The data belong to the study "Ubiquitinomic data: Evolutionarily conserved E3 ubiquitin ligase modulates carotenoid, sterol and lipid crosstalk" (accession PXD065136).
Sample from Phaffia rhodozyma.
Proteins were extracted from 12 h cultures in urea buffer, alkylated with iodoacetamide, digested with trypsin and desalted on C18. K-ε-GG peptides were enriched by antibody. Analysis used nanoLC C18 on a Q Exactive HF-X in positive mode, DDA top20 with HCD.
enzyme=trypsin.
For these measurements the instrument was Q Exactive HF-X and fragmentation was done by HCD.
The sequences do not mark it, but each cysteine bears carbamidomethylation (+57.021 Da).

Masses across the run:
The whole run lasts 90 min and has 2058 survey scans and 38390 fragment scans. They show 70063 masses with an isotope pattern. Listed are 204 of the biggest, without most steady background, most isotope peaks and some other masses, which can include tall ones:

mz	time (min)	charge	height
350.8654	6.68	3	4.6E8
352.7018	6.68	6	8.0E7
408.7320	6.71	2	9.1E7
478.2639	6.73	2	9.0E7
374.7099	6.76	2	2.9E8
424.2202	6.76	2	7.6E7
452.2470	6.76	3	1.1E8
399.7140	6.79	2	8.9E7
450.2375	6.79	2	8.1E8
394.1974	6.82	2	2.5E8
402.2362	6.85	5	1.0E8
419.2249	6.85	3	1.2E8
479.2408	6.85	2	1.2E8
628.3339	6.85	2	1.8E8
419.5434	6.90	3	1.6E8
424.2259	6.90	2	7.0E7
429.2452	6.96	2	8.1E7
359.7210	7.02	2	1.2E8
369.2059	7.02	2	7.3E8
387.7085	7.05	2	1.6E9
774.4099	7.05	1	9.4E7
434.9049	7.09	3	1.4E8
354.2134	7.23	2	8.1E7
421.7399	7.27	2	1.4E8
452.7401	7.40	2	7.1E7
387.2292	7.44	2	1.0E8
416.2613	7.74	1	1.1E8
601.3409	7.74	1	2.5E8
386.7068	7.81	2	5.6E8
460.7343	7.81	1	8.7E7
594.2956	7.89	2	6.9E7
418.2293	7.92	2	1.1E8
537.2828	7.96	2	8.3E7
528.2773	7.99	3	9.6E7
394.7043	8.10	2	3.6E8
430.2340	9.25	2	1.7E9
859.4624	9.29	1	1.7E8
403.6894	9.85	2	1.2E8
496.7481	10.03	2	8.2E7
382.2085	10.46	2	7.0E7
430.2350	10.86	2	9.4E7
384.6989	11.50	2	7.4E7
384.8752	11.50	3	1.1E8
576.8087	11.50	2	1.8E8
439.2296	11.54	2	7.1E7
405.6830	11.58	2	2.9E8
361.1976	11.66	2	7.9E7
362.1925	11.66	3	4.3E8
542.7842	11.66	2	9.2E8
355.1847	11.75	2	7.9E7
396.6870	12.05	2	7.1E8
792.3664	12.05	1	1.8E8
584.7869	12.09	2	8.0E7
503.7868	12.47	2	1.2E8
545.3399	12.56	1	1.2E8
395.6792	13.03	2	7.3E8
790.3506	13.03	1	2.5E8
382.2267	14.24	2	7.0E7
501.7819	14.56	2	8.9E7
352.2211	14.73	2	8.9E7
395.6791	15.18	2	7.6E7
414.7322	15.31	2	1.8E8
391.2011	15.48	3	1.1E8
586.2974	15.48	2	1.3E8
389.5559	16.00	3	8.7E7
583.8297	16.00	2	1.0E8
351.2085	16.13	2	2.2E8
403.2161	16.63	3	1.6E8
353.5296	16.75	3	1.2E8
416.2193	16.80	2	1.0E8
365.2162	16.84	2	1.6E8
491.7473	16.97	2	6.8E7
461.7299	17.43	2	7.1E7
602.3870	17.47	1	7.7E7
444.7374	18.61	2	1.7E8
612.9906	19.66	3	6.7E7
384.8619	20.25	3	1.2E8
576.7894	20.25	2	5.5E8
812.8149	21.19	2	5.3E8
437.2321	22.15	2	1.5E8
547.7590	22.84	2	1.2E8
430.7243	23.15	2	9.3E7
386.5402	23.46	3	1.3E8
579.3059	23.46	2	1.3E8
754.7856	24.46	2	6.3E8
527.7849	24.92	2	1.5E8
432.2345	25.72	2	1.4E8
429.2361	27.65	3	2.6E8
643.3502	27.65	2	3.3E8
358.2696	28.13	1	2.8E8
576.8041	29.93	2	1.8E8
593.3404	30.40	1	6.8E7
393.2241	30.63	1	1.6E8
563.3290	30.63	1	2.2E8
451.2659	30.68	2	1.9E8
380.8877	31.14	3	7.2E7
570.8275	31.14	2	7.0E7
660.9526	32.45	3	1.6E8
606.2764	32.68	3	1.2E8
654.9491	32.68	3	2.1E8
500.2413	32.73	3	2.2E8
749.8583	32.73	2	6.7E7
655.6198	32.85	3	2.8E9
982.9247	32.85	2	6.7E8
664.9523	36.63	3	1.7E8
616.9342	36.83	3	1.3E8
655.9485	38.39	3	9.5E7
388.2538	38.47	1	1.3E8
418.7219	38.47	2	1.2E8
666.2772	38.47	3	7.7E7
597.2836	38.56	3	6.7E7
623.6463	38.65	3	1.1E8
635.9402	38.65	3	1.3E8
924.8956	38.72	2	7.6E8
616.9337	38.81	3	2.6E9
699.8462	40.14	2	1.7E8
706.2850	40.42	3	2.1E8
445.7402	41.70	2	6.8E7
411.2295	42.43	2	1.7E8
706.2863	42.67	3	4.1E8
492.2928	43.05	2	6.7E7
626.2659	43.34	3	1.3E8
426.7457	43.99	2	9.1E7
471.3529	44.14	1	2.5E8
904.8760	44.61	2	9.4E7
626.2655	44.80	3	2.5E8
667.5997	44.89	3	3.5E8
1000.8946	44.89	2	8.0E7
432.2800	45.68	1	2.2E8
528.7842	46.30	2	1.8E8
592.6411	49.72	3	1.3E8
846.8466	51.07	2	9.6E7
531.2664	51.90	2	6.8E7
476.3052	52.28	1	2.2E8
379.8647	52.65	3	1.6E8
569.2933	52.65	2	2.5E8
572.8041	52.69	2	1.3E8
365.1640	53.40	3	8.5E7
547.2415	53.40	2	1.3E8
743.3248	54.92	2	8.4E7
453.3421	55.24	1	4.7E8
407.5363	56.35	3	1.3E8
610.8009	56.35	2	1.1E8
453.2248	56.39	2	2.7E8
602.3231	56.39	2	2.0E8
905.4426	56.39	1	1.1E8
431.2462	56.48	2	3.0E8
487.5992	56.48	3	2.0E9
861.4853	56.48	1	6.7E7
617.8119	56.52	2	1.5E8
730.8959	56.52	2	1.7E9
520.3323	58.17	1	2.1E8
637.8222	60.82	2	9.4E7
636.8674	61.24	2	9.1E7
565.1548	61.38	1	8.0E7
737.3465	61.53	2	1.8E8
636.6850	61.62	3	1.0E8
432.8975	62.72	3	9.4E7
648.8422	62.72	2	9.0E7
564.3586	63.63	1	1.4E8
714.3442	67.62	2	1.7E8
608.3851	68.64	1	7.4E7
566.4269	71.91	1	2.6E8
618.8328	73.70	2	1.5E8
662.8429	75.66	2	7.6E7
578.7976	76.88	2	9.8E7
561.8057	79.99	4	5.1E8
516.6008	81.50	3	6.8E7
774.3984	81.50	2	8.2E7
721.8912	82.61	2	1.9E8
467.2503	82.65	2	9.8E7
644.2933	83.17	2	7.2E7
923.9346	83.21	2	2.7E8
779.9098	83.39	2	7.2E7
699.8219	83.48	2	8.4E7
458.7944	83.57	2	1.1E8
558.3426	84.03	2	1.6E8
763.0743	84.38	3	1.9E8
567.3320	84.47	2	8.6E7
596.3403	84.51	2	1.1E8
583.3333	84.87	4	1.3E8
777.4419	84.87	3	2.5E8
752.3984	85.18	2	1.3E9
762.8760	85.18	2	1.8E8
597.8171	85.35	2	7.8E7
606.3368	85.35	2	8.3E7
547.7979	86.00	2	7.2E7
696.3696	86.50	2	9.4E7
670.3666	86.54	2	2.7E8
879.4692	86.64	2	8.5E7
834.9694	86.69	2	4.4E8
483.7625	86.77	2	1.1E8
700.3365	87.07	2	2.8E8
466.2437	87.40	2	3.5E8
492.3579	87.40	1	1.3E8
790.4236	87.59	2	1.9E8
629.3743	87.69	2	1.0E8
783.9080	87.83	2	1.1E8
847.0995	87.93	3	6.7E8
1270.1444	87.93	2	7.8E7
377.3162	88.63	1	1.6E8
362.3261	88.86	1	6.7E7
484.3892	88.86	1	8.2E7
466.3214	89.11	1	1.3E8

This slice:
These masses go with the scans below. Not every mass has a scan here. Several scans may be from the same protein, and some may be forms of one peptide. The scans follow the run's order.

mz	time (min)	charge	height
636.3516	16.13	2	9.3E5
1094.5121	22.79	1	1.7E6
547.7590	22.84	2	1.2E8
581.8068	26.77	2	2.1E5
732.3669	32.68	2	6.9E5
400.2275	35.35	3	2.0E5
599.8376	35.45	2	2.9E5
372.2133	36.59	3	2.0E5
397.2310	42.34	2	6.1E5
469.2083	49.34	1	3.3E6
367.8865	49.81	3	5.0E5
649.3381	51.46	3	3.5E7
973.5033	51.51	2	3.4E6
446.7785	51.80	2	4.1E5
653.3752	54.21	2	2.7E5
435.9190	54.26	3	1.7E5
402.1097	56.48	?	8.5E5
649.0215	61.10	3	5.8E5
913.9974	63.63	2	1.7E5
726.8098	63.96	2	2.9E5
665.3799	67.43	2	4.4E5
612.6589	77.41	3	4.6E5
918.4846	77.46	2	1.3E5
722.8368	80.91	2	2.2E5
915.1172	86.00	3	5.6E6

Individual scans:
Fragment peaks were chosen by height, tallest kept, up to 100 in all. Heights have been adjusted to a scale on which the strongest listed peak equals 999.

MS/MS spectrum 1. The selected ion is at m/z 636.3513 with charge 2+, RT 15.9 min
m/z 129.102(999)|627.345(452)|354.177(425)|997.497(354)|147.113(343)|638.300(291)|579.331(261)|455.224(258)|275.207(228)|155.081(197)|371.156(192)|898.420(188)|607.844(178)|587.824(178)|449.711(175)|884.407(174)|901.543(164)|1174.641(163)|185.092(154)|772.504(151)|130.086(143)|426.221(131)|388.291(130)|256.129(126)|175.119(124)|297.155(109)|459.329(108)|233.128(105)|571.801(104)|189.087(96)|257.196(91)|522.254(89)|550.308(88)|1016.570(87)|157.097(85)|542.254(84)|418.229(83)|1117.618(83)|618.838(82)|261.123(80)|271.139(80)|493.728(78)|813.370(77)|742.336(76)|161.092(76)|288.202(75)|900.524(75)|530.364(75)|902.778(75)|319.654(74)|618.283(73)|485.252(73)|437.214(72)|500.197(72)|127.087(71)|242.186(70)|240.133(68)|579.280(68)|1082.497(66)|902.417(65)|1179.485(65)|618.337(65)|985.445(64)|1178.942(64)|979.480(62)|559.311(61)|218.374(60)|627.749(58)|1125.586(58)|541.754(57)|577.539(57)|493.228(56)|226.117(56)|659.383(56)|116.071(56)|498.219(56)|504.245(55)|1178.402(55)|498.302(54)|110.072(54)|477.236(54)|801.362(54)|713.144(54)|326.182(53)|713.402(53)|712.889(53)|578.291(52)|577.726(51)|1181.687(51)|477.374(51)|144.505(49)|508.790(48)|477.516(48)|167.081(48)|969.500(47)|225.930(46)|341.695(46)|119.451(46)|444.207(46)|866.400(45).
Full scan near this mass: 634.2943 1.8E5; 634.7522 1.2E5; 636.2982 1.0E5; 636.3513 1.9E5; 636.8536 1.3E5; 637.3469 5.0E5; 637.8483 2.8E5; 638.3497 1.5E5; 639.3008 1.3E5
Identified fragments: none
Proposed peptide: unidentified

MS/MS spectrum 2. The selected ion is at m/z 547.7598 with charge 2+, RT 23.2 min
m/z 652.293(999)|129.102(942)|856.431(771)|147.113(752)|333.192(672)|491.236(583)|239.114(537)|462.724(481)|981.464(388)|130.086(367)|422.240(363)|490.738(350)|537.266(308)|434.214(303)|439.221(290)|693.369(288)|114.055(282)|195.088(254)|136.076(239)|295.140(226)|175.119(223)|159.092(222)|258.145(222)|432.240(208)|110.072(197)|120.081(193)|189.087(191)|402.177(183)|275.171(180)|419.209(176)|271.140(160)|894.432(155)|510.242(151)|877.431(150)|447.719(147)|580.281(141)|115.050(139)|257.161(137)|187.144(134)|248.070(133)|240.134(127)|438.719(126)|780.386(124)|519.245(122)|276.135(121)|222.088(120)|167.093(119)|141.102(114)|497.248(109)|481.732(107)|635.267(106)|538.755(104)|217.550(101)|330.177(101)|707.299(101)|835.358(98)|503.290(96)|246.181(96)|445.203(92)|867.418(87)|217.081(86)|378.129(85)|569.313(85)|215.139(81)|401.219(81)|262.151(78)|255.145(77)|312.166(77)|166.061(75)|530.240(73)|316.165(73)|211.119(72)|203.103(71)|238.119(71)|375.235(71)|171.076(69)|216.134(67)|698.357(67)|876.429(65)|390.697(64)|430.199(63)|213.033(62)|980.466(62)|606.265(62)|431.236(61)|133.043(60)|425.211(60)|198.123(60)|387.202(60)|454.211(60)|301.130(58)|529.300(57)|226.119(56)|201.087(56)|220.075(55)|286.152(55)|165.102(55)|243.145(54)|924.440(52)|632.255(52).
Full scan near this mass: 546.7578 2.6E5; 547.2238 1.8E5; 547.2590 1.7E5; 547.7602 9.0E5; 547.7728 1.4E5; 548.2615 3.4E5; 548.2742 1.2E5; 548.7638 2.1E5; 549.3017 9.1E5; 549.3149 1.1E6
Identified fragments: {"y1": 147.11, "y2": 275.17, "y3": 422.24, "y4": 537.27, "y5": 652.29, "y6": 894.43, "y6++": 447.72, "y7": 981.46, "y7++": 491.24, "b1": 114.06, "b2": 201.09, "y1-H2O": 129.10, "y1-NH3": 130.09, "y2-H2O": 257.16, "y2-NH3": 258.15, "y5-NH3": 635.27, "y6-H2O": 876.43, "b3-H2O": 425.21, "prec-H2O++": 538.76, "internal DDF": 378.13, "internal SK[GG]D": 445.20, "immonium F": 120.08}
Proposed peptide: [Acetyl]-ASK[GG]DDFQK, confident, 99%

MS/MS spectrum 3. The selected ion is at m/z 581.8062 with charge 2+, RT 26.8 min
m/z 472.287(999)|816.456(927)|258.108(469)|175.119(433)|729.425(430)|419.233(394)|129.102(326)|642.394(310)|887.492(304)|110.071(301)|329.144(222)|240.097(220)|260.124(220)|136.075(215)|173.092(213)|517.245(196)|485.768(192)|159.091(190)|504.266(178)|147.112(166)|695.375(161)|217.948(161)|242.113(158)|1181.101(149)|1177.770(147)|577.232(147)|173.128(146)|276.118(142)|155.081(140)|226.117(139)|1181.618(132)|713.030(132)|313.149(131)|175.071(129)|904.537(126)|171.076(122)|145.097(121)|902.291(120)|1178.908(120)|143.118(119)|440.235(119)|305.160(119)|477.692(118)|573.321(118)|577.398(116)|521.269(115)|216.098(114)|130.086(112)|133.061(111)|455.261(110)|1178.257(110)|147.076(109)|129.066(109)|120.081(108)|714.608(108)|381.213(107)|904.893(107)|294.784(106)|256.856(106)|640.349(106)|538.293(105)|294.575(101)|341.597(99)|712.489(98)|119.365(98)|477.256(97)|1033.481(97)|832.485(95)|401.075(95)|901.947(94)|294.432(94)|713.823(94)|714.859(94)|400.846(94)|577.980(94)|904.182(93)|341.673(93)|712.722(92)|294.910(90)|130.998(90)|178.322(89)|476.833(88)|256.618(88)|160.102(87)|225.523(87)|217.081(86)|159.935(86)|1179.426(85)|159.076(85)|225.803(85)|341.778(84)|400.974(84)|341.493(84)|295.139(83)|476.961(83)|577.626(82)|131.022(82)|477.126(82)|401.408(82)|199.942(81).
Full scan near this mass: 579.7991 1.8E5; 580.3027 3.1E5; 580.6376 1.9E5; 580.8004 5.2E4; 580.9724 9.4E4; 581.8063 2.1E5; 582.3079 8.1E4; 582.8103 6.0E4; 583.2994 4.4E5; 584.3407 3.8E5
Identified fragments: {"y1": 175.12, "y4": 472.29, "y6": 642.39, "y7": 729.43, "y8": 816.46, "y9": 887.49, "y11++": 538.29, "b2": 175.07, "b3": 276.12, "y4-NH3": 455.26, "y10-H2O++": 485.77, "b3-H2O": 258.11, "b4-H2O": 329.14, "a2": 147.08, "internal STA-H2O": 242.11, "internal STA": 260.12}
Proposed peptide: SSTASSGIPVTR, confident, 99%

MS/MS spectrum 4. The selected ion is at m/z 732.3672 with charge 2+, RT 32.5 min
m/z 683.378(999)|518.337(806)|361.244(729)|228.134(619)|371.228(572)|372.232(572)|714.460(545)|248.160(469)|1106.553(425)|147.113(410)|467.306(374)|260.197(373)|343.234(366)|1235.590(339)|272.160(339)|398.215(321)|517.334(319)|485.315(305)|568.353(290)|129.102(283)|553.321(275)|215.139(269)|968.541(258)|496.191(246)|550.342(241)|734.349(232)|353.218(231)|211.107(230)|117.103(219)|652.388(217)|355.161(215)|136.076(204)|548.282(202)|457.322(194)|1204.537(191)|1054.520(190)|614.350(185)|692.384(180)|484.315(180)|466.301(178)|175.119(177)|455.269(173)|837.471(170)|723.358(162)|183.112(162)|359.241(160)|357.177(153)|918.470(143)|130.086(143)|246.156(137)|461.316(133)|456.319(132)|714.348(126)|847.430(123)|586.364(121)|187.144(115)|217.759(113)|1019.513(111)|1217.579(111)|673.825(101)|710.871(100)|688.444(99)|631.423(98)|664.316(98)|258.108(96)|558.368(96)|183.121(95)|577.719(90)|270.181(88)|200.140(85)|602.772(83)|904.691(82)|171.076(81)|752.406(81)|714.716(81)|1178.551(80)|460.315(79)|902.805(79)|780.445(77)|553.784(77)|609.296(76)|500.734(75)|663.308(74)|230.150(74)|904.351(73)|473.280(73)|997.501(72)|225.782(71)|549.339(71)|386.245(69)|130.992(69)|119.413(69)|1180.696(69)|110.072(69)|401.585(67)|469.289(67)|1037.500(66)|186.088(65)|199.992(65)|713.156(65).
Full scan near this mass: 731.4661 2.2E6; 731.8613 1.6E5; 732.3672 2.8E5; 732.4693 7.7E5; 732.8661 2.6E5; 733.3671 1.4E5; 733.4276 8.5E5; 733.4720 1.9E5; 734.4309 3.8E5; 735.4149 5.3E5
Identified fragments: {"y1": 147.11, "y2": 248.16, "y4": 548.28, "y5": 663.31, "y6": 734.35, "y7": 847.43, "y8": 918.47, "y9": 1019.51, "y10": 1106.55, "y10++": 553.78, "y11": 1235.59, "b2": 228.13, "b3": 357.18, "y1-H2O": 129.10, "y1-NH3": 130.09, "y2-H2O": 230.15, "y11-H2O": 1217.58, "y11-H2O++": 609.30, "b2-NH3": 211.11, "a2": 200.14, "prec-NH3++": 723.36, "immonium H": 110.07, "immonium Y": 136.08, "y5 M+1": 664.32}
Proposed peptide: VQESTAIADHYTK via the M+1 peak, confident, 99%

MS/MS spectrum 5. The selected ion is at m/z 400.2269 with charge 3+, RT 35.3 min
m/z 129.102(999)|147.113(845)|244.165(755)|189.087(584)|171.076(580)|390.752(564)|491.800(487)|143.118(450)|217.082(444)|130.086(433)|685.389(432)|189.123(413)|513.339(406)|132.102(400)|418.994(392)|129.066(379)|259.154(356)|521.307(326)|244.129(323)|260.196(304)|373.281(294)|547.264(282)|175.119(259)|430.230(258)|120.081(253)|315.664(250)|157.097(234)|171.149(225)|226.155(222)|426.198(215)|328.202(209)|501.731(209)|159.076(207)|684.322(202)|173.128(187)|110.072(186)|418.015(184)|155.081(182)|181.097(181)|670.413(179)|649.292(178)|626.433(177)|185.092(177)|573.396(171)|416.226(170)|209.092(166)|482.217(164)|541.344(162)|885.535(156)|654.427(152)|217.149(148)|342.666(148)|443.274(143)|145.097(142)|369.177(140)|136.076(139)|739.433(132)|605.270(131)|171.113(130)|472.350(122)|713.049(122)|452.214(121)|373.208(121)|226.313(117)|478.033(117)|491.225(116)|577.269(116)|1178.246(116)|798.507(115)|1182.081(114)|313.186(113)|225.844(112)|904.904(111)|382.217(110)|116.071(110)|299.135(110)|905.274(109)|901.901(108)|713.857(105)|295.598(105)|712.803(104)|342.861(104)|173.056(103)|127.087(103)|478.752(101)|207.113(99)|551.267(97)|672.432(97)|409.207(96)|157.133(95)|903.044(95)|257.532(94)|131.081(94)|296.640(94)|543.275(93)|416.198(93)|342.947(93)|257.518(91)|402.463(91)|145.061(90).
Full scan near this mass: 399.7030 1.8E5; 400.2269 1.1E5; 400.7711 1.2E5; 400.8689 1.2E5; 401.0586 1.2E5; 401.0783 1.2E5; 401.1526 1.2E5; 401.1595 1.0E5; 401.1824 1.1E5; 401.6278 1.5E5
Identified fragments: {"y1": 147.11, "y2": 244.17, "y6": 670.41, "y7": 798.51, "y8": 885.54, "y8++": 443.27, "y9++": 491.80, "y9+++": 328.20, "b2": 217.08, "y1-H2O": 129.10, "y1-NH3": 130.09, "y2-H2O": 226.16, "y7-H2O++": 390.75, "a2": 189.09, "internal PSK": 313.19}
Proposed peptide: TDPSKLELAPK, confident, 99%

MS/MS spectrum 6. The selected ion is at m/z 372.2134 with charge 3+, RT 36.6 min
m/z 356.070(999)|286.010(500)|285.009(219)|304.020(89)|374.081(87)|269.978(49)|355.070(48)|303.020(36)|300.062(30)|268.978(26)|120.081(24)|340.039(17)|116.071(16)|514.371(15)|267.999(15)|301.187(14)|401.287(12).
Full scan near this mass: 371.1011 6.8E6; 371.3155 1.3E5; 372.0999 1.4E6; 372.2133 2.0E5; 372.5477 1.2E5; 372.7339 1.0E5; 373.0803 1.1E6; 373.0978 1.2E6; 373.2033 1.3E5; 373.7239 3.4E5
Identified fragments: {"immonium F": 120.08}
Proposed peptide: LFTSIHATPK, tentative, 60%

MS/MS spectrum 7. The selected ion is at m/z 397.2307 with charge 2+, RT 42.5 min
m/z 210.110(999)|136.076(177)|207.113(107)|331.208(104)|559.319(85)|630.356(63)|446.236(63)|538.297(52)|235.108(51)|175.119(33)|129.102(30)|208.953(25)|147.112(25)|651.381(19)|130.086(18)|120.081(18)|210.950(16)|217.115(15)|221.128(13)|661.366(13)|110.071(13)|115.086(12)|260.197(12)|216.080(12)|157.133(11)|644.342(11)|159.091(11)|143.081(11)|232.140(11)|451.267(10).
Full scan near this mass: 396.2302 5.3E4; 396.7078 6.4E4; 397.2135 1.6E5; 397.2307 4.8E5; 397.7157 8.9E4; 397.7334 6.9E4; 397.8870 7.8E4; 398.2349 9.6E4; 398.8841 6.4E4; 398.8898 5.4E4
Identified fragments: {"y1": 175.12, "y3": 451.27, "y4": 538.30, "y5": 651.38, "b2": 143.08, "a2": 115.09, "immonium Y": 136.08}
Proposed peptide: AAISLYR, leaning, 75%

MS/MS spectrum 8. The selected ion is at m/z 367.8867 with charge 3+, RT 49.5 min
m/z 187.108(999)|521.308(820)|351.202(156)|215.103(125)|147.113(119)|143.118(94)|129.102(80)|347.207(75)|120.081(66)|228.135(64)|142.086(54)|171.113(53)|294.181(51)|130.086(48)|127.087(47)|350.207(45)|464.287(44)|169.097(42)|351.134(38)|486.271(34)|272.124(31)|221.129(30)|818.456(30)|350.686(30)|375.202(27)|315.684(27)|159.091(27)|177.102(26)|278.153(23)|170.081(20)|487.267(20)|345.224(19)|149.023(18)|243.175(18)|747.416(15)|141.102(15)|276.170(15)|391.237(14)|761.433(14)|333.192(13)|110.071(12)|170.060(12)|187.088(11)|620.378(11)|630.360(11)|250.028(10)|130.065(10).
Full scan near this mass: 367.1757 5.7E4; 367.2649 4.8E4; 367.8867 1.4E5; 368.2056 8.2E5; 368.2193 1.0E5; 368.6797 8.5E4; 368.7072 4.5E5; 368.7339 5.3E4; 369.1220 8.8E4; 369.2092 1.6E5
Identified fragments: {"y1": 147.11, "y2": 278.15, "y3": 391.24, "y5": 747.42, "y6": 818.46, "b2": 171.11, "y1-H2O": 129.10, "y1-NH3": 130.09, "y8-NH3++": 486.27, "b6-H2O++": 347.21, "a2": 143.12}
Proposed peptide: LGIANK[GG]LMK, fairly confident, 90%

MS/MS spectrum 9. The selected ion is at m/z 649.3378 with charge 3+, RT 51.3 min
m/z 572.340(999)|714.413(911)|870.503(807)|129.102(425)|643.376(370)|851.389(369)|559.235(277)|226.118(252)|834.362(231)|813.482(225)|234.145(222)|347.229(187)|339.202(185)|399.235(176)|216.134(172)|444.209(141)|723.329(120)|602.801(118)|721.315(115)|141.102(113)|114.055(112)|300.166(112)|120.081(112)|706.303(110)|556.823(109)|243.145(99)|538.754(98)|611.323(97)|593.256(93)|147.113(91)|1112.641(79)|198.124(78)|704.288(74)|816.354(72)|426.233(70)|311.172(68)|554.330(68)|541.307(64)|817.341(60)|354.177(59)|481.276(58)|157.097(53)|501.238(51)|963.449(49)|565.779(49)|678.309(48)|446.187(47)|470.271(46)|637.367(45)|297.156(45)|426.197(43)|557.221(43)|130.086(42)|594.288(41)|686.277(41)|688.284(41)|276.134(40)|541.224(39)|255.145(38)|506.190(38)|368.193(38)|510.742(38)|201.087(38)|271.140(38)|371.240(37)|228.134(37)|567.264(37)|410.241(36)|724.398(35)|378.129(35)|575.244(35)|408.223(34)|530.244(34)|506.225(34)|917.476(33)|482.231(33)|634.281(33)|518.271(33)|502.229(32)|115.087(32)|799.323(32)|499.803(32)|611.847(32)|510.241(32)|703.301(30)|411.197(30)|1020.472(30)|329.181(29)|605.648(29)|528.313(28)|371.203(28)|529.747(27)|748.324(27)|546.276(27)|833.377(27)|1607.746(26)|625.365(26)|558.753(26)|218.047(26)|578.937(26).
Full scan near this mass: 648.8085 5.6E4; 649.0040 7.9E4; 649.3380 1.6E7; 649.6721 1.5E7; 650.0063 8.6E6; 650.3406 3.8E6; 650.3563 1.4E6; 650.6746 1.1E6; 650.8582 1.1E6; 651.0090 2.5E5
Relative to scan 2, the neutral mass is about 851.49 Da heavier. Shared peaks include scan 2's b1, b2 and y1.
Identified fragments: {"y1": 147.11, "y2": 234.15, "y3": 347.23, "y5": 572.34, "y6": 643.38, "y7": 714.41, "y8": 813.48, "y9": 870.50, "y10": 1112.64, "y10++": 556.82, "b1": 114.06, "b2": 201.09, "b3": 329.18, "b4": 444.21, "b5": 559.24, "b6": 706.30, "b7": 834.36, "b8++": 538.75, "b9++": 567.26, "y1-H2O": 129.10, "y1-NH3": 130.09, "y2-H2O": 216.13, "y5-H2O": 554.33, "y6-H2O": 625.37, "y11-H2O++": 611.85, "b3-H2O": 311.17, "b4-H2O": 426.20, "b5-H2O": 541.22, "b7-H2O": 816.35, "b7-NH3": 817.34, "b8-H2O++": 529.75, "b8-NH3++": 530.24, "b9-NH3++": 558.75, "a6": 678.31, "internal GV": 157.10, "internal PQ-CO": 198.12, "internal PQ": 226.12, "internal GVA": 228.13, "internal FQ": 276.13, "internal APQ": 297.16, "internal K[GG]G": 300.17, "internal PQL": 339.20, "internal AAPQ": 368.19, "internal QK[GG]": 371.20, "internal DDF": 378.13, "internal K[GG]GV": 399.24, "internal APQL": 410.24, "internal PQLS": 426.23, "internal SKDD": 446.19, "internal K[GG]GVA": 470.27, "internal DDFQ": 506.19, "internal KDDF": 506.23, "internal FQK[GG]": 518.27, "immonium F": 120.08}
Proposed peptide: [Acetyl]-ASKDDFQK[GG]GVAAPQLSK, confident, 99%

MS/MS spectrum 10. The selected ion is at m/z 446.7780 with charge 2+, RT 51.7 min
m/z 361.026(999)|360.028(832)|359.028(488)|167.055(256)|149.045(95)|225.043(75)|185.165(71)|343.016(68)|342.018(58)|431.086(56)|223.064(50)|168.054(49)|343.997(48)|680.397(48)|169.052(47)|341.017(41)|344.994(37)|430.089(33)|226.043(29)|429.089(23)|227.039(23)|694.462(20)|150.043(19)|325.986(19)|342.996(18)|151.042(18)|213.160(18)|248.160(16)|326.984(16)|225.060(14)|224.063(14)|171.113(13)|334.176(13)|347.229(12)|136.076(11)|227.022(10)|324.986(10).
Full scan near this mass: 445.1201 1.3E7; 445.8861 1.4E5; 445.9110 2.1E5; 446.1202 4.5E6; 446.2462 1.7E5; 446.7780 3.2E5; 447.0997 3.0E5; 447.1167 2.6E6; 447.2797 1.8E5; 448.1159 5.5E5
Identified fragments: {"y2": 248.16, "y3": 347.23, "y6": 680.40, "b2": 213.16, "a2": 185.17, "immonium Y": 136.08}
Proposed peptide: LVYGIVTK, fairly confident, 90%

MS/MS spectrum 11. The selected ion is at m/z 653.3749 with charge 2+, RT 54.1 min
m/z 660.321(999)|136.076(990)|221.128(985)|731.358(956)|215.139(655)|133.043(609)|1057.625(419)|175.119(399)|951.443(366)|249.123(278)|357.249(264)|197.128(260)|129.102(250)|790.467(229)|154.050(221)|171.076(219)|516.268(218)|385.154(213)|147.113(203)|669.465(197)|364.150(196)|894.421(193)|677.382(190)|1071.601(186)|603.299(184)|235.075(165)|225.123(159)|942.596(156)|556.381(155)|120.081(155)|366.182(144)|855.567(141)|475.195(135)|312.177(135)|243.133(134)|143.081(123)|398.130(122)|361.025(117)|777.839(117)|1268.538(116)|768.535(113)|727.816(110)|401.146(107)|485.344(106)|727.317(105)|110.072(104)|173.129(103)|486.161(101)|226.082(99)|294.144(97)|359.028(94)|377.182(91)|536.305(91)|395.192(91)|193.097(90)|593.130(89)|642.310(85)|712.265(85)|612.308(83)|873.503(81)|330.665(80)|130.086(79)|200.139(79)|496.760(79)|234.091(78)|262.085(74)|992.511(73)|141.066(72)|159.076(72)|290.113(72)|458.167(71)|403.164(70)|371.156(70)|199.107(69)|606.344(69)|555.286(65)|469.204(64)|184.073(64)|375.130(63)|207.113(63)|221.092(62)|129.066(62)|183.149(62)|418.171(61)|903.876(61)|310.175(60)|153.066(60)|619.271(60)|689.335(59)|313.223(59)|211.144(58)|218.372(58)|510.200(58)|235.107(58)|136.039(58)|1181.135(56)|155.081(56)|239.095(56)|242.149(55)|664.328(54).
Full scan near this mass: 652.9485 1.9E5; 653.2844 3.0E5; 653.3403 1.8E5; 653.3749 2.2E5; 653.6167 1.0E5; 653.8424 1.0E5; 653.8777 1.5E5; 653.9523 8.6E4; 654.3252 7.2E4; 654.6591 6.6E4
Identified fragments: {"y1": 147.11, "y3": 357.25, "y4": 485.34, "y5": 556.38, "y6": 669.47, "y7": 768.54, "y8": 855.57, "y9": 942.60, "y10": 1057.63, "b2": 249.12, "b3": 364.15, "y1-H2O": 129.10, "y1-NH3": 130.09, "b6-H2O": 619.27, "a2": 221.13, "internal IAK": 313.22, "immonium F": 120.08}
Proposed peptide: TFDSSVIAKPLK, confident, 99%

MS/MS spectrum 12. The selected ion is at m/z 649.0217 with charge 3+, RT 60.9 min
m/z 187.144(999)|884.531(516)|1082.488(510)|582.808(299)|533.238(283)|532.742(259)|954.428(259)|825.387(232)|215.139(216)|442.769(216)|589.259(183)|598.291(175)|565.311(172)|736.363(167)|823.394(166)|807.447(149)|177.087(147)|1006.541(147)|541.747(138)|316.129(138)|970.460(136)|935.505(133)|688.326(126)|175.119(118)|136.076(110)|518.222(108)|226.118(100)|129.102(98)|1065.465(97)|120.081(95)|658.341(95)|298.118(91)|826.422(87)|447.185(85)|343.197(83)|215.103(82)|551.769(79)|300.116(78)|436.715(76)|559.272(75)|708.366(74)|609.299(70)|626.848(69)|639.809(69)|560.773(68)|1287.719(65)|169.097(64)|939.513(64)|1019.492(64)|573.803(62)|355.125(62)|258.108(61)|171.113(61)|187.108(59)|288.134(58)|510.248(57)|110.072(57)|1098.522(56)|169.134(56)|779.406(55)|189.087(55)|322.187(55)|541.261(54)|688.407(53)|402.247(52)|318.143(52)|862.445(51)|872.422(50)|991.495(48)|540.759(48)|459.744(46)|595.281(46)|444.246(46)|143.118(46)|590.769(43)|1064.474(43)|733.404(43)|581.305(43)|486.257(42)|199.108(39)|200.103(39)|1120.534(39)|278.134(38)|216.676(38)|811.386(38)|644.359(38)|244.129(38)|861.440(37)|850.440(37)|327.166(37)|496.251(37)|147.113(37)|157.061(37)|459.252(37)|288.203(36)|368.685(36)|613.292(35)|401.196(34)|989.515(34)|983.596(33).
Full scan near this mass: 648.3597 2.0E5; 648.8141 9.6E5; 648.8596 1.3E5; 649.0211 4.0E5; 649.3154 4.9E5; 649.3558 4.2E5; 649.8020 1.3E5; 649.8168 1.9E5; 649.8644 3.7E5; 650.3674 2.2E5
Identified fragments: {"y1": 175.12, "y2": 288.20, "y3": 402.25, "y4": 565.31, "y5": 807.45, "y6": 935.51, "y7": 1006.54, "y10": 1287.72, "y10++": 644.36, "b2": 215.10, "b5": 559.27, "b6": 658.34, "b8": 826.42, "b9": 939.51, "y6-NH3++": 459.74, "y7-NH3": 989.52, "b5-H2O": 541.26, "a2": 187.11, "immonium Y": 136.08}
Proposed peptide: VDTDKVPAIAQK[GG]YNIR, confident, 99%

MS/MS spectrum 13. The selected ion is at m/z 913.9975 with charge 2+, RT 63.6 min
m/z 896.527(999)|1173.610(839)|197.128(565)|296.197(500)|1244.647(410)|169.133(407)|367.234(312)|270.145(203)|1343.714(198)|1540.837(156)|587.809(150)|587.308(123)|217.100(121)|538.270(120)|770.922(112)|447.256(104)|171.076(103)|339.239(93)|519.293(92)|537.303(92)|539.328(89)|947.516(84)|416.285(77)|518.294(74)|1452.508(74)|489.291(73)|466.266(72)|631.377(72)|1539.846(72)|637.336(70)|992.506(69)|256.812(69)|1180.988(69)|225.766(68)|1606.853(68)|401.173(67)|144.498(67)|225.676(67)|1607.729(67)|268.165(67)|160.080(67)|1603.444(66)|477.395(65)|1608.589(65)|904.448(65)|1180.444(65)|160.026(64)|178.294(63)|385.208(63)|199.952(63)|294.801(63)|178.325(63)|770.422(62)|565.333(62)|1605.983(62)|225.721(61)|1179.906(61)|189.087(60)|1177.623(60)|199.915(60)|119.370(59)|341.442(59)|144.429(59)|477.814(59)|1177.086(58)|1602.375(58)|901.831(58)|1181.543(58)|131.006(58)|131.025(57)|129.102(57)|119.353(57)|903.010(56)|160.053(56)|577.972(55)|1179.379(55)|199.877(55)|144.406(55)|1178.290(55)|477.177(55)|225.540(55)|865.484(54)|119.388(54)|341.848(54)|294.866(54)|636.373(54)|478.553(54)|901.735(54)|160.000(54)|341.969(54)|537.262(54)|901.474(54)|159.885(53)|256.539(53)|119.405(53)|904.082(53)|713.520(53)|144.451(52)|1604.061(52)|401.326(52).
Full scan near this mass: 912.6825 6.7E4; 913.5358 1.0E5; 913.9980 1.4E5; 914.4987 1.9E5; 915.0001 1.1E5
Identified fragments: {"y5": 447.26, "y6": 518.29, "y7": 631.38, "y10": 947.52, "y12": 1173.61, "y12++": 587.31, "y13": 1244.65, "y14": 1343.71, "y16": 1539.85, "y16++": 770.42, "b2": 189.09, "b4": 385.21, "y1-H2O": 129.10, "b2-H2O": 171.08, "b3-H2O": 270.15, "b5-H2O": 466.27, "b6-H2O": 565.33, "b7-H2O": 636.37, "internal VAP": 268.17, "internal VPV": 296.20, "internal PVVA": 367.23, "y12++ M+1": 587.81, "y16++ M+1": 770.92}
Proposed peptide: STVPVVAPESTQLAGSGVK, confident, 99%

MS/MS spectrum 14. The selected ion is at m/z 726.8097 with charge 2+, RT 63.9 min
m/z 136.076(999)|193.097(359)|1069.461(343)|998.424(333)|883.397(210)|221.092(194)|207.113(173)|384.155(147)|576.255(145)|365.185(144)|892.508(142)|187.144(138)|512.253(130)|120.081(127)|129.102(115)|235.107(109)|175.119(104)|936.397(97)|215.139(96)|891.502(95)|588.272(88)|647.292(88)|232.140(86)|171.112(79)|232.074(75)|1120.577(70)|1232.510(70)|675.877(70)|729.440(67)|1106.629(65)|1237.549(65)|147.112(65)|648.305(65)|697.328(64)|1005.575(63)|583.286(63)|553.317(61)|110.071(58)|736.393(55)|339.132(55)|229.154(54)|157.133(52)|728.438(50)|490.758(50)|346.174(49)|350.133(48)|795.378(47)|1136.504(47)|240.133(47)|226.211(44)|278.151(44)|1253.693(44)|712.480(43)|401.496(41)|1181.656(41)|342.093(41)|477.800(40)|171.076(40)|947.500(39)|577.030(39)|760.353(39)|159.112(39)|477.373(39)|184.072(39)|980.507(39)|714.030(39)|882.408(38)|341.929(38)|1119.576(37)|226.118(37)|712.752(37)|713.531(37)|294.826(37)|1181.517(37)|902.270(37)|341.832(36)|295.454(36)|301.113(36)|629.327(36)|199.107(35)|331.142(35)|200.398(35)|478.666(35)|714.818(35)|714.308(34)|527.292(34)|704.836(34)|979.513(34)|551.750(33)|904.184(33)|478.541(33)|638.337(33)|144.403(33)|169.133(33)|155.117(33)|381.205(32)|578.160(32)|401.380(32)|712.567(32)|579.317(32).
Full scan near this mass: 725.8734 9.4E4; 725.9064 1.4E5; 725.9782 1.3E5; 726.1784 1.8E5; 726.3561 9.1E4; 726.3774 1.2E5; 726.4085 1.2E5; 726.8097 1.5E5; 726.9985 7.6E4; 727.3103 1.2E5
Identified fragments: {"y1": 147.11, "y2": 278.15, "y3": 365.19, "y4": 512.25, "y5": 583.29, "y6": 697.33, "y8": 883.40, "y9": 998.42, "y10": 1069.46, "b2": 221.09, "b3": 384.16, "y1-H2O": 129.10, "a2": 193.10, "internal YA-CO": 207.11, "internal YA": 235.11, "internal GEN": 301.11, "internal YAD": 350.13, "immonium F": 120.08, "immonium Y": 136.08}
Proposed peptide: GYYADGENAFSMK, confident, 99%

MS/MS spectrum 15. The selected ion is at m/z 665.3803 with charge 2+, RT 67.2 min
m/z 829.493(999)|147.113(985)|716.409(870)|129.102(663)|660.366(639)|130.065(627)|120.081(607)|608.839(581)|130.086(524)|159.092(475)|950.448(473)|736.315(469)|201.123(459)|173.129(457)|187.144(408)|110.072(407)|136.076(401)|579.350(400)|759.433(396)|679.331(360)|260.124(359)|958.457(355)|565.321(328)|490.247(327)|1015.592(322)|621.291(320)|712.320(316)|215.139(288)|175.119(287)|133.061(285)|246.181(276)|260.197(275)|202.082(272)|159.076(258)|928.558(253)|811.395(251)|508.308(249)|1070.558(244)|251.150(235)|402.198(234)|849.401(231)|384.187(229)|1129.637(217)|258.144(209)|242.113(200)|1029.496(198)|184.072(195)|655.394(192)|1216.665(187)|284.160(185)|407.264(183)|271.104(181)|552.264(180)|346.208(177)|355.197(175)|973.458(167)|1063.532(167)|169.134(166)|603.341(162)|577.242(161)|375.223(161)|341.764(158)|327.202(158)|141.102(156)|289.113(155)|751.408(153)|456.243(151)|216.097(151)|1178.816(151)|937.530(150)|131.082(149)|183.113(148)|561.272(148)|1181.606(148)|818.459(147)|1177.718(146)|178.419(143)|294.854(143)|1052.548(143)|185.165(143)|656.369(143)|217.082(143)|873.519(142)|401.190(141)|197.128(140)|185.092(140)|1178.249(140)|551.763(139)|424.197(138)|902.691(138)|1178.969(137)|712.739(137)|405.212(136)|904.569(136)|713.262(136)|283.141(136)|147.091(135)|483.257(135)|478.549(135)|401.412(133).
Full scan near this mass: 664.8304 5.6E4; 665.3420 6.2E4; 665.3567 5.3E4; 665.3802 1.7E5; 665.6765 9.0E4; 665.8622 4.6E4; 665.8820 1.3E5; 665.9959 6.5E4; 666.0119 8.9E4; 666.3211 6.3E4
Identified fragments: {"y1": 147.11, "y2": 260.20, "y3": 407.26, "y4": 508.31, "y5": 579.35, "y6": 716.41, "y7": 829.49, "y8": 928.56, "y9": 1015.59, "y10": 1129.64, "y10++": 565.32, "y11": 1216.67, "y11++": 608.84, "b2": 201.12, "b4": 402.20, "b7": 751.41, "b10": 1070.56, "y1-H2O": 129.10, "y1-NH3": 130.09, "b2-H2O": 183.11, "b4-H2O": 384.19, "b5-H2O": 483.26, "b10-H2O": 1052.55, "a2": 173.13, "prec-H2O++": 656.37, "internal SNS-H2O": 271.10, "internal SNS": 289.11, "immonium H": 110.07, "immonium F": 120.08}
Proposed peptide: LSNSVLHATFLK, confident, 99%
Likely co-fragmented peptide: LHHYQPGWTLVGSGLAQK [z=3] - b2 251.15, y3 346.21, y6 603.34, y7 660.37, b5 679.33, y8 759.43

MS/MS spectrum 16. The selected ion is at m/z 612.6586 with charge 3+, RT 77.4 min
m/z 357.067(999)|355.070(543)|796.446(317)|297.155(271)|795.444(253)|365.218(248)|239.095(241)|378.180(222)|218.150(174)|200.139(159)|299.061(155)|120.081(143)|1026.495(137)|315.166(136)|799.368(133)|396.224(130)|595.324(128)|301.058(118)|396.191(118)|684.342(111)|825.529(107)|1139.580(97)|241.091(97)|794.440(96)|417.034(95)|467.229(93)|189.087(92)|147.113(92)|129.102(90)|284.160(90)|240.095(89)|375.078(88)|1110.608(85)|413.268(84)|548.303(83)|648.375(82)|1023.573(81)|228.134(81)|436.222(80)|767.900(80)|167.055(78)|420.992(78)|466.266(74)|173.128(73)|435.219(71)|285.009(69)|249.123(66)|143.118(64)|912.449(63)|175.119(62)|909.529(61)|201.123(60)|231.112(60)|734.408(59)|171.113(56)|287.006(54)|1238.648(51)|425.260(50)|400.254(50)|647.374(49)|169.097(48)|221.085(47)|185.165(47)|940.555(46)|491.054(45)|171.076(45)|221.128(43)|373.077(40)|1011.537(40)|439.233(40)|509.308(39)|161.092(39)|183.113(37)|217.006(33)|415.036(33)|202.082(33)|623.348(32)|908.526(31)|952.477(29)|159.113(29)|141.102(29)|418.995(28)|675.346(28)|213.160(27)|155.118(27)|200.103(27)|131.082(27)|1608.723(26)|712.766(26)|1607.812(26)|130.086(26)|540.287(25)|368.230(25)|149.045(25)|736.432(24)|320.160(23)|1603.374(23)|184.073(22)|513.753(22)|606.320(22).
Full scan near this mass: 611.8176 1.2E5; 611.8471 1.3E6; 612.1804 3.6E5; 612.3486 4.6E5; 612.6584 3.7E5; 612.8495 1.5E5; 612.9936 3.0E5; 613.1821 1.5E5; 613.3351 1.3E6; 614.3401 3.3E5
Identified fragments: {"y1": 175.12, "y3": 425.26, "y4": 540.29, "y6": 684.34, "y7": 799.37, "y8": 912.45, "y9": 1026.50, "y9++": 513.75, "y10": 1139.58, "y11": 1238.65, "y14++": 767.90, "b2": 189.09, "y12-NH3++": 675.35, "b2-H2O": 171.08, "b3-H2O": 284.16, "a2": 161.09}
Proposed peptide: TSIPAQVINLDGSDLHR, fairly confident, 90%

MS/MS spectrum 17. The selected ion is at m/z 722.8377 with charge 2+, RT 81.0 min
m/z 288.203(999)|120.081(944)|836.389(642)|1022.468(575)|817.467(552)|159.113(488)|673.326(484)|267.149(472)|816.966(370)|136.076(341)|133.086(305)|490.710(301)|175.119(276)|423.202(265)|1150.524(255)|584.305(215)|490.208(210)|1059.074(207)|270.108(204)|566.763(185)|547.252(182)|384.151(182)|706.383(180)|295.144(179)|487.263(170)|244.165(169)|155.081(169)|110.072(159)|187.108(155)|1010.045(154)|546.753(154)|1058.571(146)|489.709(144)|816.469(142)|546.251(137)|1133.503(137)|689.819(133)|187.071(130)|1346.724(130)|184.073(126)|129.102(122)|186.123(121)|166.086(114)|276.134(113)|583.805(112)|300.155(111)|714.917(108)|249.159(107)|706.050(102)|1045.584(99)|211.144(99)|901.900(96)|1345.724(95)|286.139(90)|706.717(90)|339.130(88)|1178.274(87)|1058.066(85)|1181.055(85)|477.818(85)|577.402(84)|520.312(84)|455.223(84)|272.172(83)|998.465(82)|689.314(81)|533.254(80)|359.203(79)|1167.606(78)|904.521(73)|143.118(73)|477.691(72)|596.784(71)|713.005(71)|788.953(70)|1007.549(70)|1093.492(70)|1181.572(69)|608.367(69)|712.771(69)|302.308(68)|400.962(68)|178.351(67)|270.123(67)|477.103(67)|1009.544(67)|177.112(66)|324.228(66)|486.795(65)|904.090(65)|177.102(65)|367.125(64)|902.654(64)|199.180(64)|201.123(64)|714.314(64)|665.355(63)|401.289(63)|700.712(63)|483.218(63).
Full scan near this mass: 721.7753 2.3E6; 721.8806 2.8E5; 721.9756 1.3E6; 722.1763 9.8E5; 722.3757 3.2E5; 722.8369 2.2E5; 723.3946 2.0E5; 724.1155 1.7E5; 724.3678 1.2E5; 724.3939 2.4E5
Identified fragments: {"y1": 175.12, "y2": 272.17, "y3": 359.20, "y4": 487.26, "y6": 673.33, "y7": 836.39, "y8": 1022.47, "y9": 1150.52, "b2": 295.14, "b3": 423.20, "y9-NH3": 1133.50, "y9-H2O++": 566.76, "a2": 267.15, "immonium F": 120.08, "immonium Y": 136.08}
Proposed peptide: FFQWYGEQSPR, confident, 99%

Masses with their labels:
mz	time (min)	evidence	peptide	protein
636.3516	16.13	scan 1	unassigned	-
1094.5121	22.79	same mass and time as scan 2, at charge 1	[Acetyl]-ASK[GG]DDFQK	40s ribosomal protein s20 (A0A0F7SJL9)
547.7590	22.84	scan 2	[Acetyl]-ASK[GG]DDFQK	40s ribosomal protein s20 (A0A0F7SJL9)
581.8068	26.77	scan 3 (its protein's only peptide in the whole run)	SSTASSGIPVTR	Uncharacterized protein (A0A0F7SFC1) (rests on one peptide)
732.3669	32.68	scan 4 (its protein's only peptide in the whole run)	VQESTAIADHYTK via the M+1 peak	CBS domain (A0A0F7SGK8) (rests on one peptide)
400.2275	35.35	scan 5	TDPSKLELAPK	Thioredoxin (A0A0F7SQ20)
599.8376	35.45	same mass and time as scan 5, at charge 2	TDPSKLELAPK	Thioredoxin (A0A0F7SQ20)
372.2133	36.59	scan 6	LFTSIHATPK (uncertain)	E2 ubiquitin-conjugating enzyme (A0A0F7SYL7), if the peptide is right
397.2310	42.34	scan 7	AAISLYR (uncertain)	Acyl-n-acyltransferase (A0A0F7SS71), if the peptide is right
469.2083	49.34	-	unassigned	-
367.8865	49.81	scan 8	LGIANK[GG]LMK	Acyl-n-acyltransferase (A0A0F7SS71)
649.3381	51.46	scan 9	[Acetyl]-ASKDDFQK[GG]GVAAPQLSK	40s ribosomal protein s20 (A0A0F7SJL9)
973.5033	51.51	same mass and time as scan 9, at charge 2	[Acetyl]-ASKDDFQK[GG]GVAAPQLSK	40s ribosomal protein s20 (A0A0F7SJL9)
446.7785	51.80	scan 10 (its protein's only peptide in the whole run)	LVYGIVTK	CBS domain (A0A0F7SGK8) (rests on one peptide)
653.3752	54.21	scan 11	TFDSSVIAKPLK	Uncharacterized conserved protein (A0A0F7SRJ1)
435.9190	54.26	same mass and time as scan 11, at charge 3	TFDSSVIAKPLK	Uncharacterized conserved protein (A0A0F7SRJ1)
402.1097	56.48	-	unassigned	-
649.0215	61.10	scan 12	VDTDKVPAIAQK[GG]YNIR	Thioredoxin (A0A0F7SQ20)
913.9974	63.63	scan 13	STVPVVAPESTQLAGSGVK	E2 ubiquitin-conjugating enzyme (A0A0F7SYL7)
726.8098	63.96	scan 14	GYYADGENAFSMK	Acyl-n-acyltransferase (A0A0F7SS71)
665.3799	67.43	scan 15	LSNSVLHATFLK	Thioredoxin (A0A0F7SQ20)
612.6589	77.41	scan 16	TSIPAQVINLDGSDLHR	S-M checkpoint control protein CID1 and related nucleotidyltransferases (A0A0F7SHY5)
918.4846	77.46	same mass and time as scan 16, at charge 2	TSIPAQVINLDGSDLHR	S-M checkpoint control protein CID1 and related nucleotidyltransferases (A0A0F7SHY5)
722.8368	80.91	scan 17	FFQWYGEQSPR	S-M checkpoint control protein CID1 and related nucleotidyltransferases (A0A0F7SHY5)
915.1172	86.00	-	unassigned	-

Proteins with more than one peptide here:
- Scans 2 and 9: 2 peptides of 40s ribosomal protein s20 (A0A0F7SJL9, Phaffia rhodozyma). These scans cover residues 2-18 of its 118 residues.
- Scans 4 and 10: 2 peptides of CBS domain (A0A0F7SGK8, Phaffia rhodozyma). These scans cover residues 87-99 and 147-154 of its 170 residues.
- Scans 5, 12 and 15: 3 peptides of Thioredoxin (A0A0F7SQ20, Phaffia rhodozyma). These scans cover residues 87-114 and 233-243 of its 336 residues.
- Scans 8 and 14: 2 peptides of Acyl-n-acyltransferase (A0A0F7SS71, Phaffia rhodozyma). These scans cover residues 73-81 and 125-137 of its 140 residues. Scan 7 may belong here too.
- Scans 16 and 17: 2 peptides of S-M checkpoint control protein CID1 and related nucleotidyltransferases (A0A0F7SHY5, Phaffia rhodozyma). These scans cover residues 228-244 and 523-533 of its 690 residues.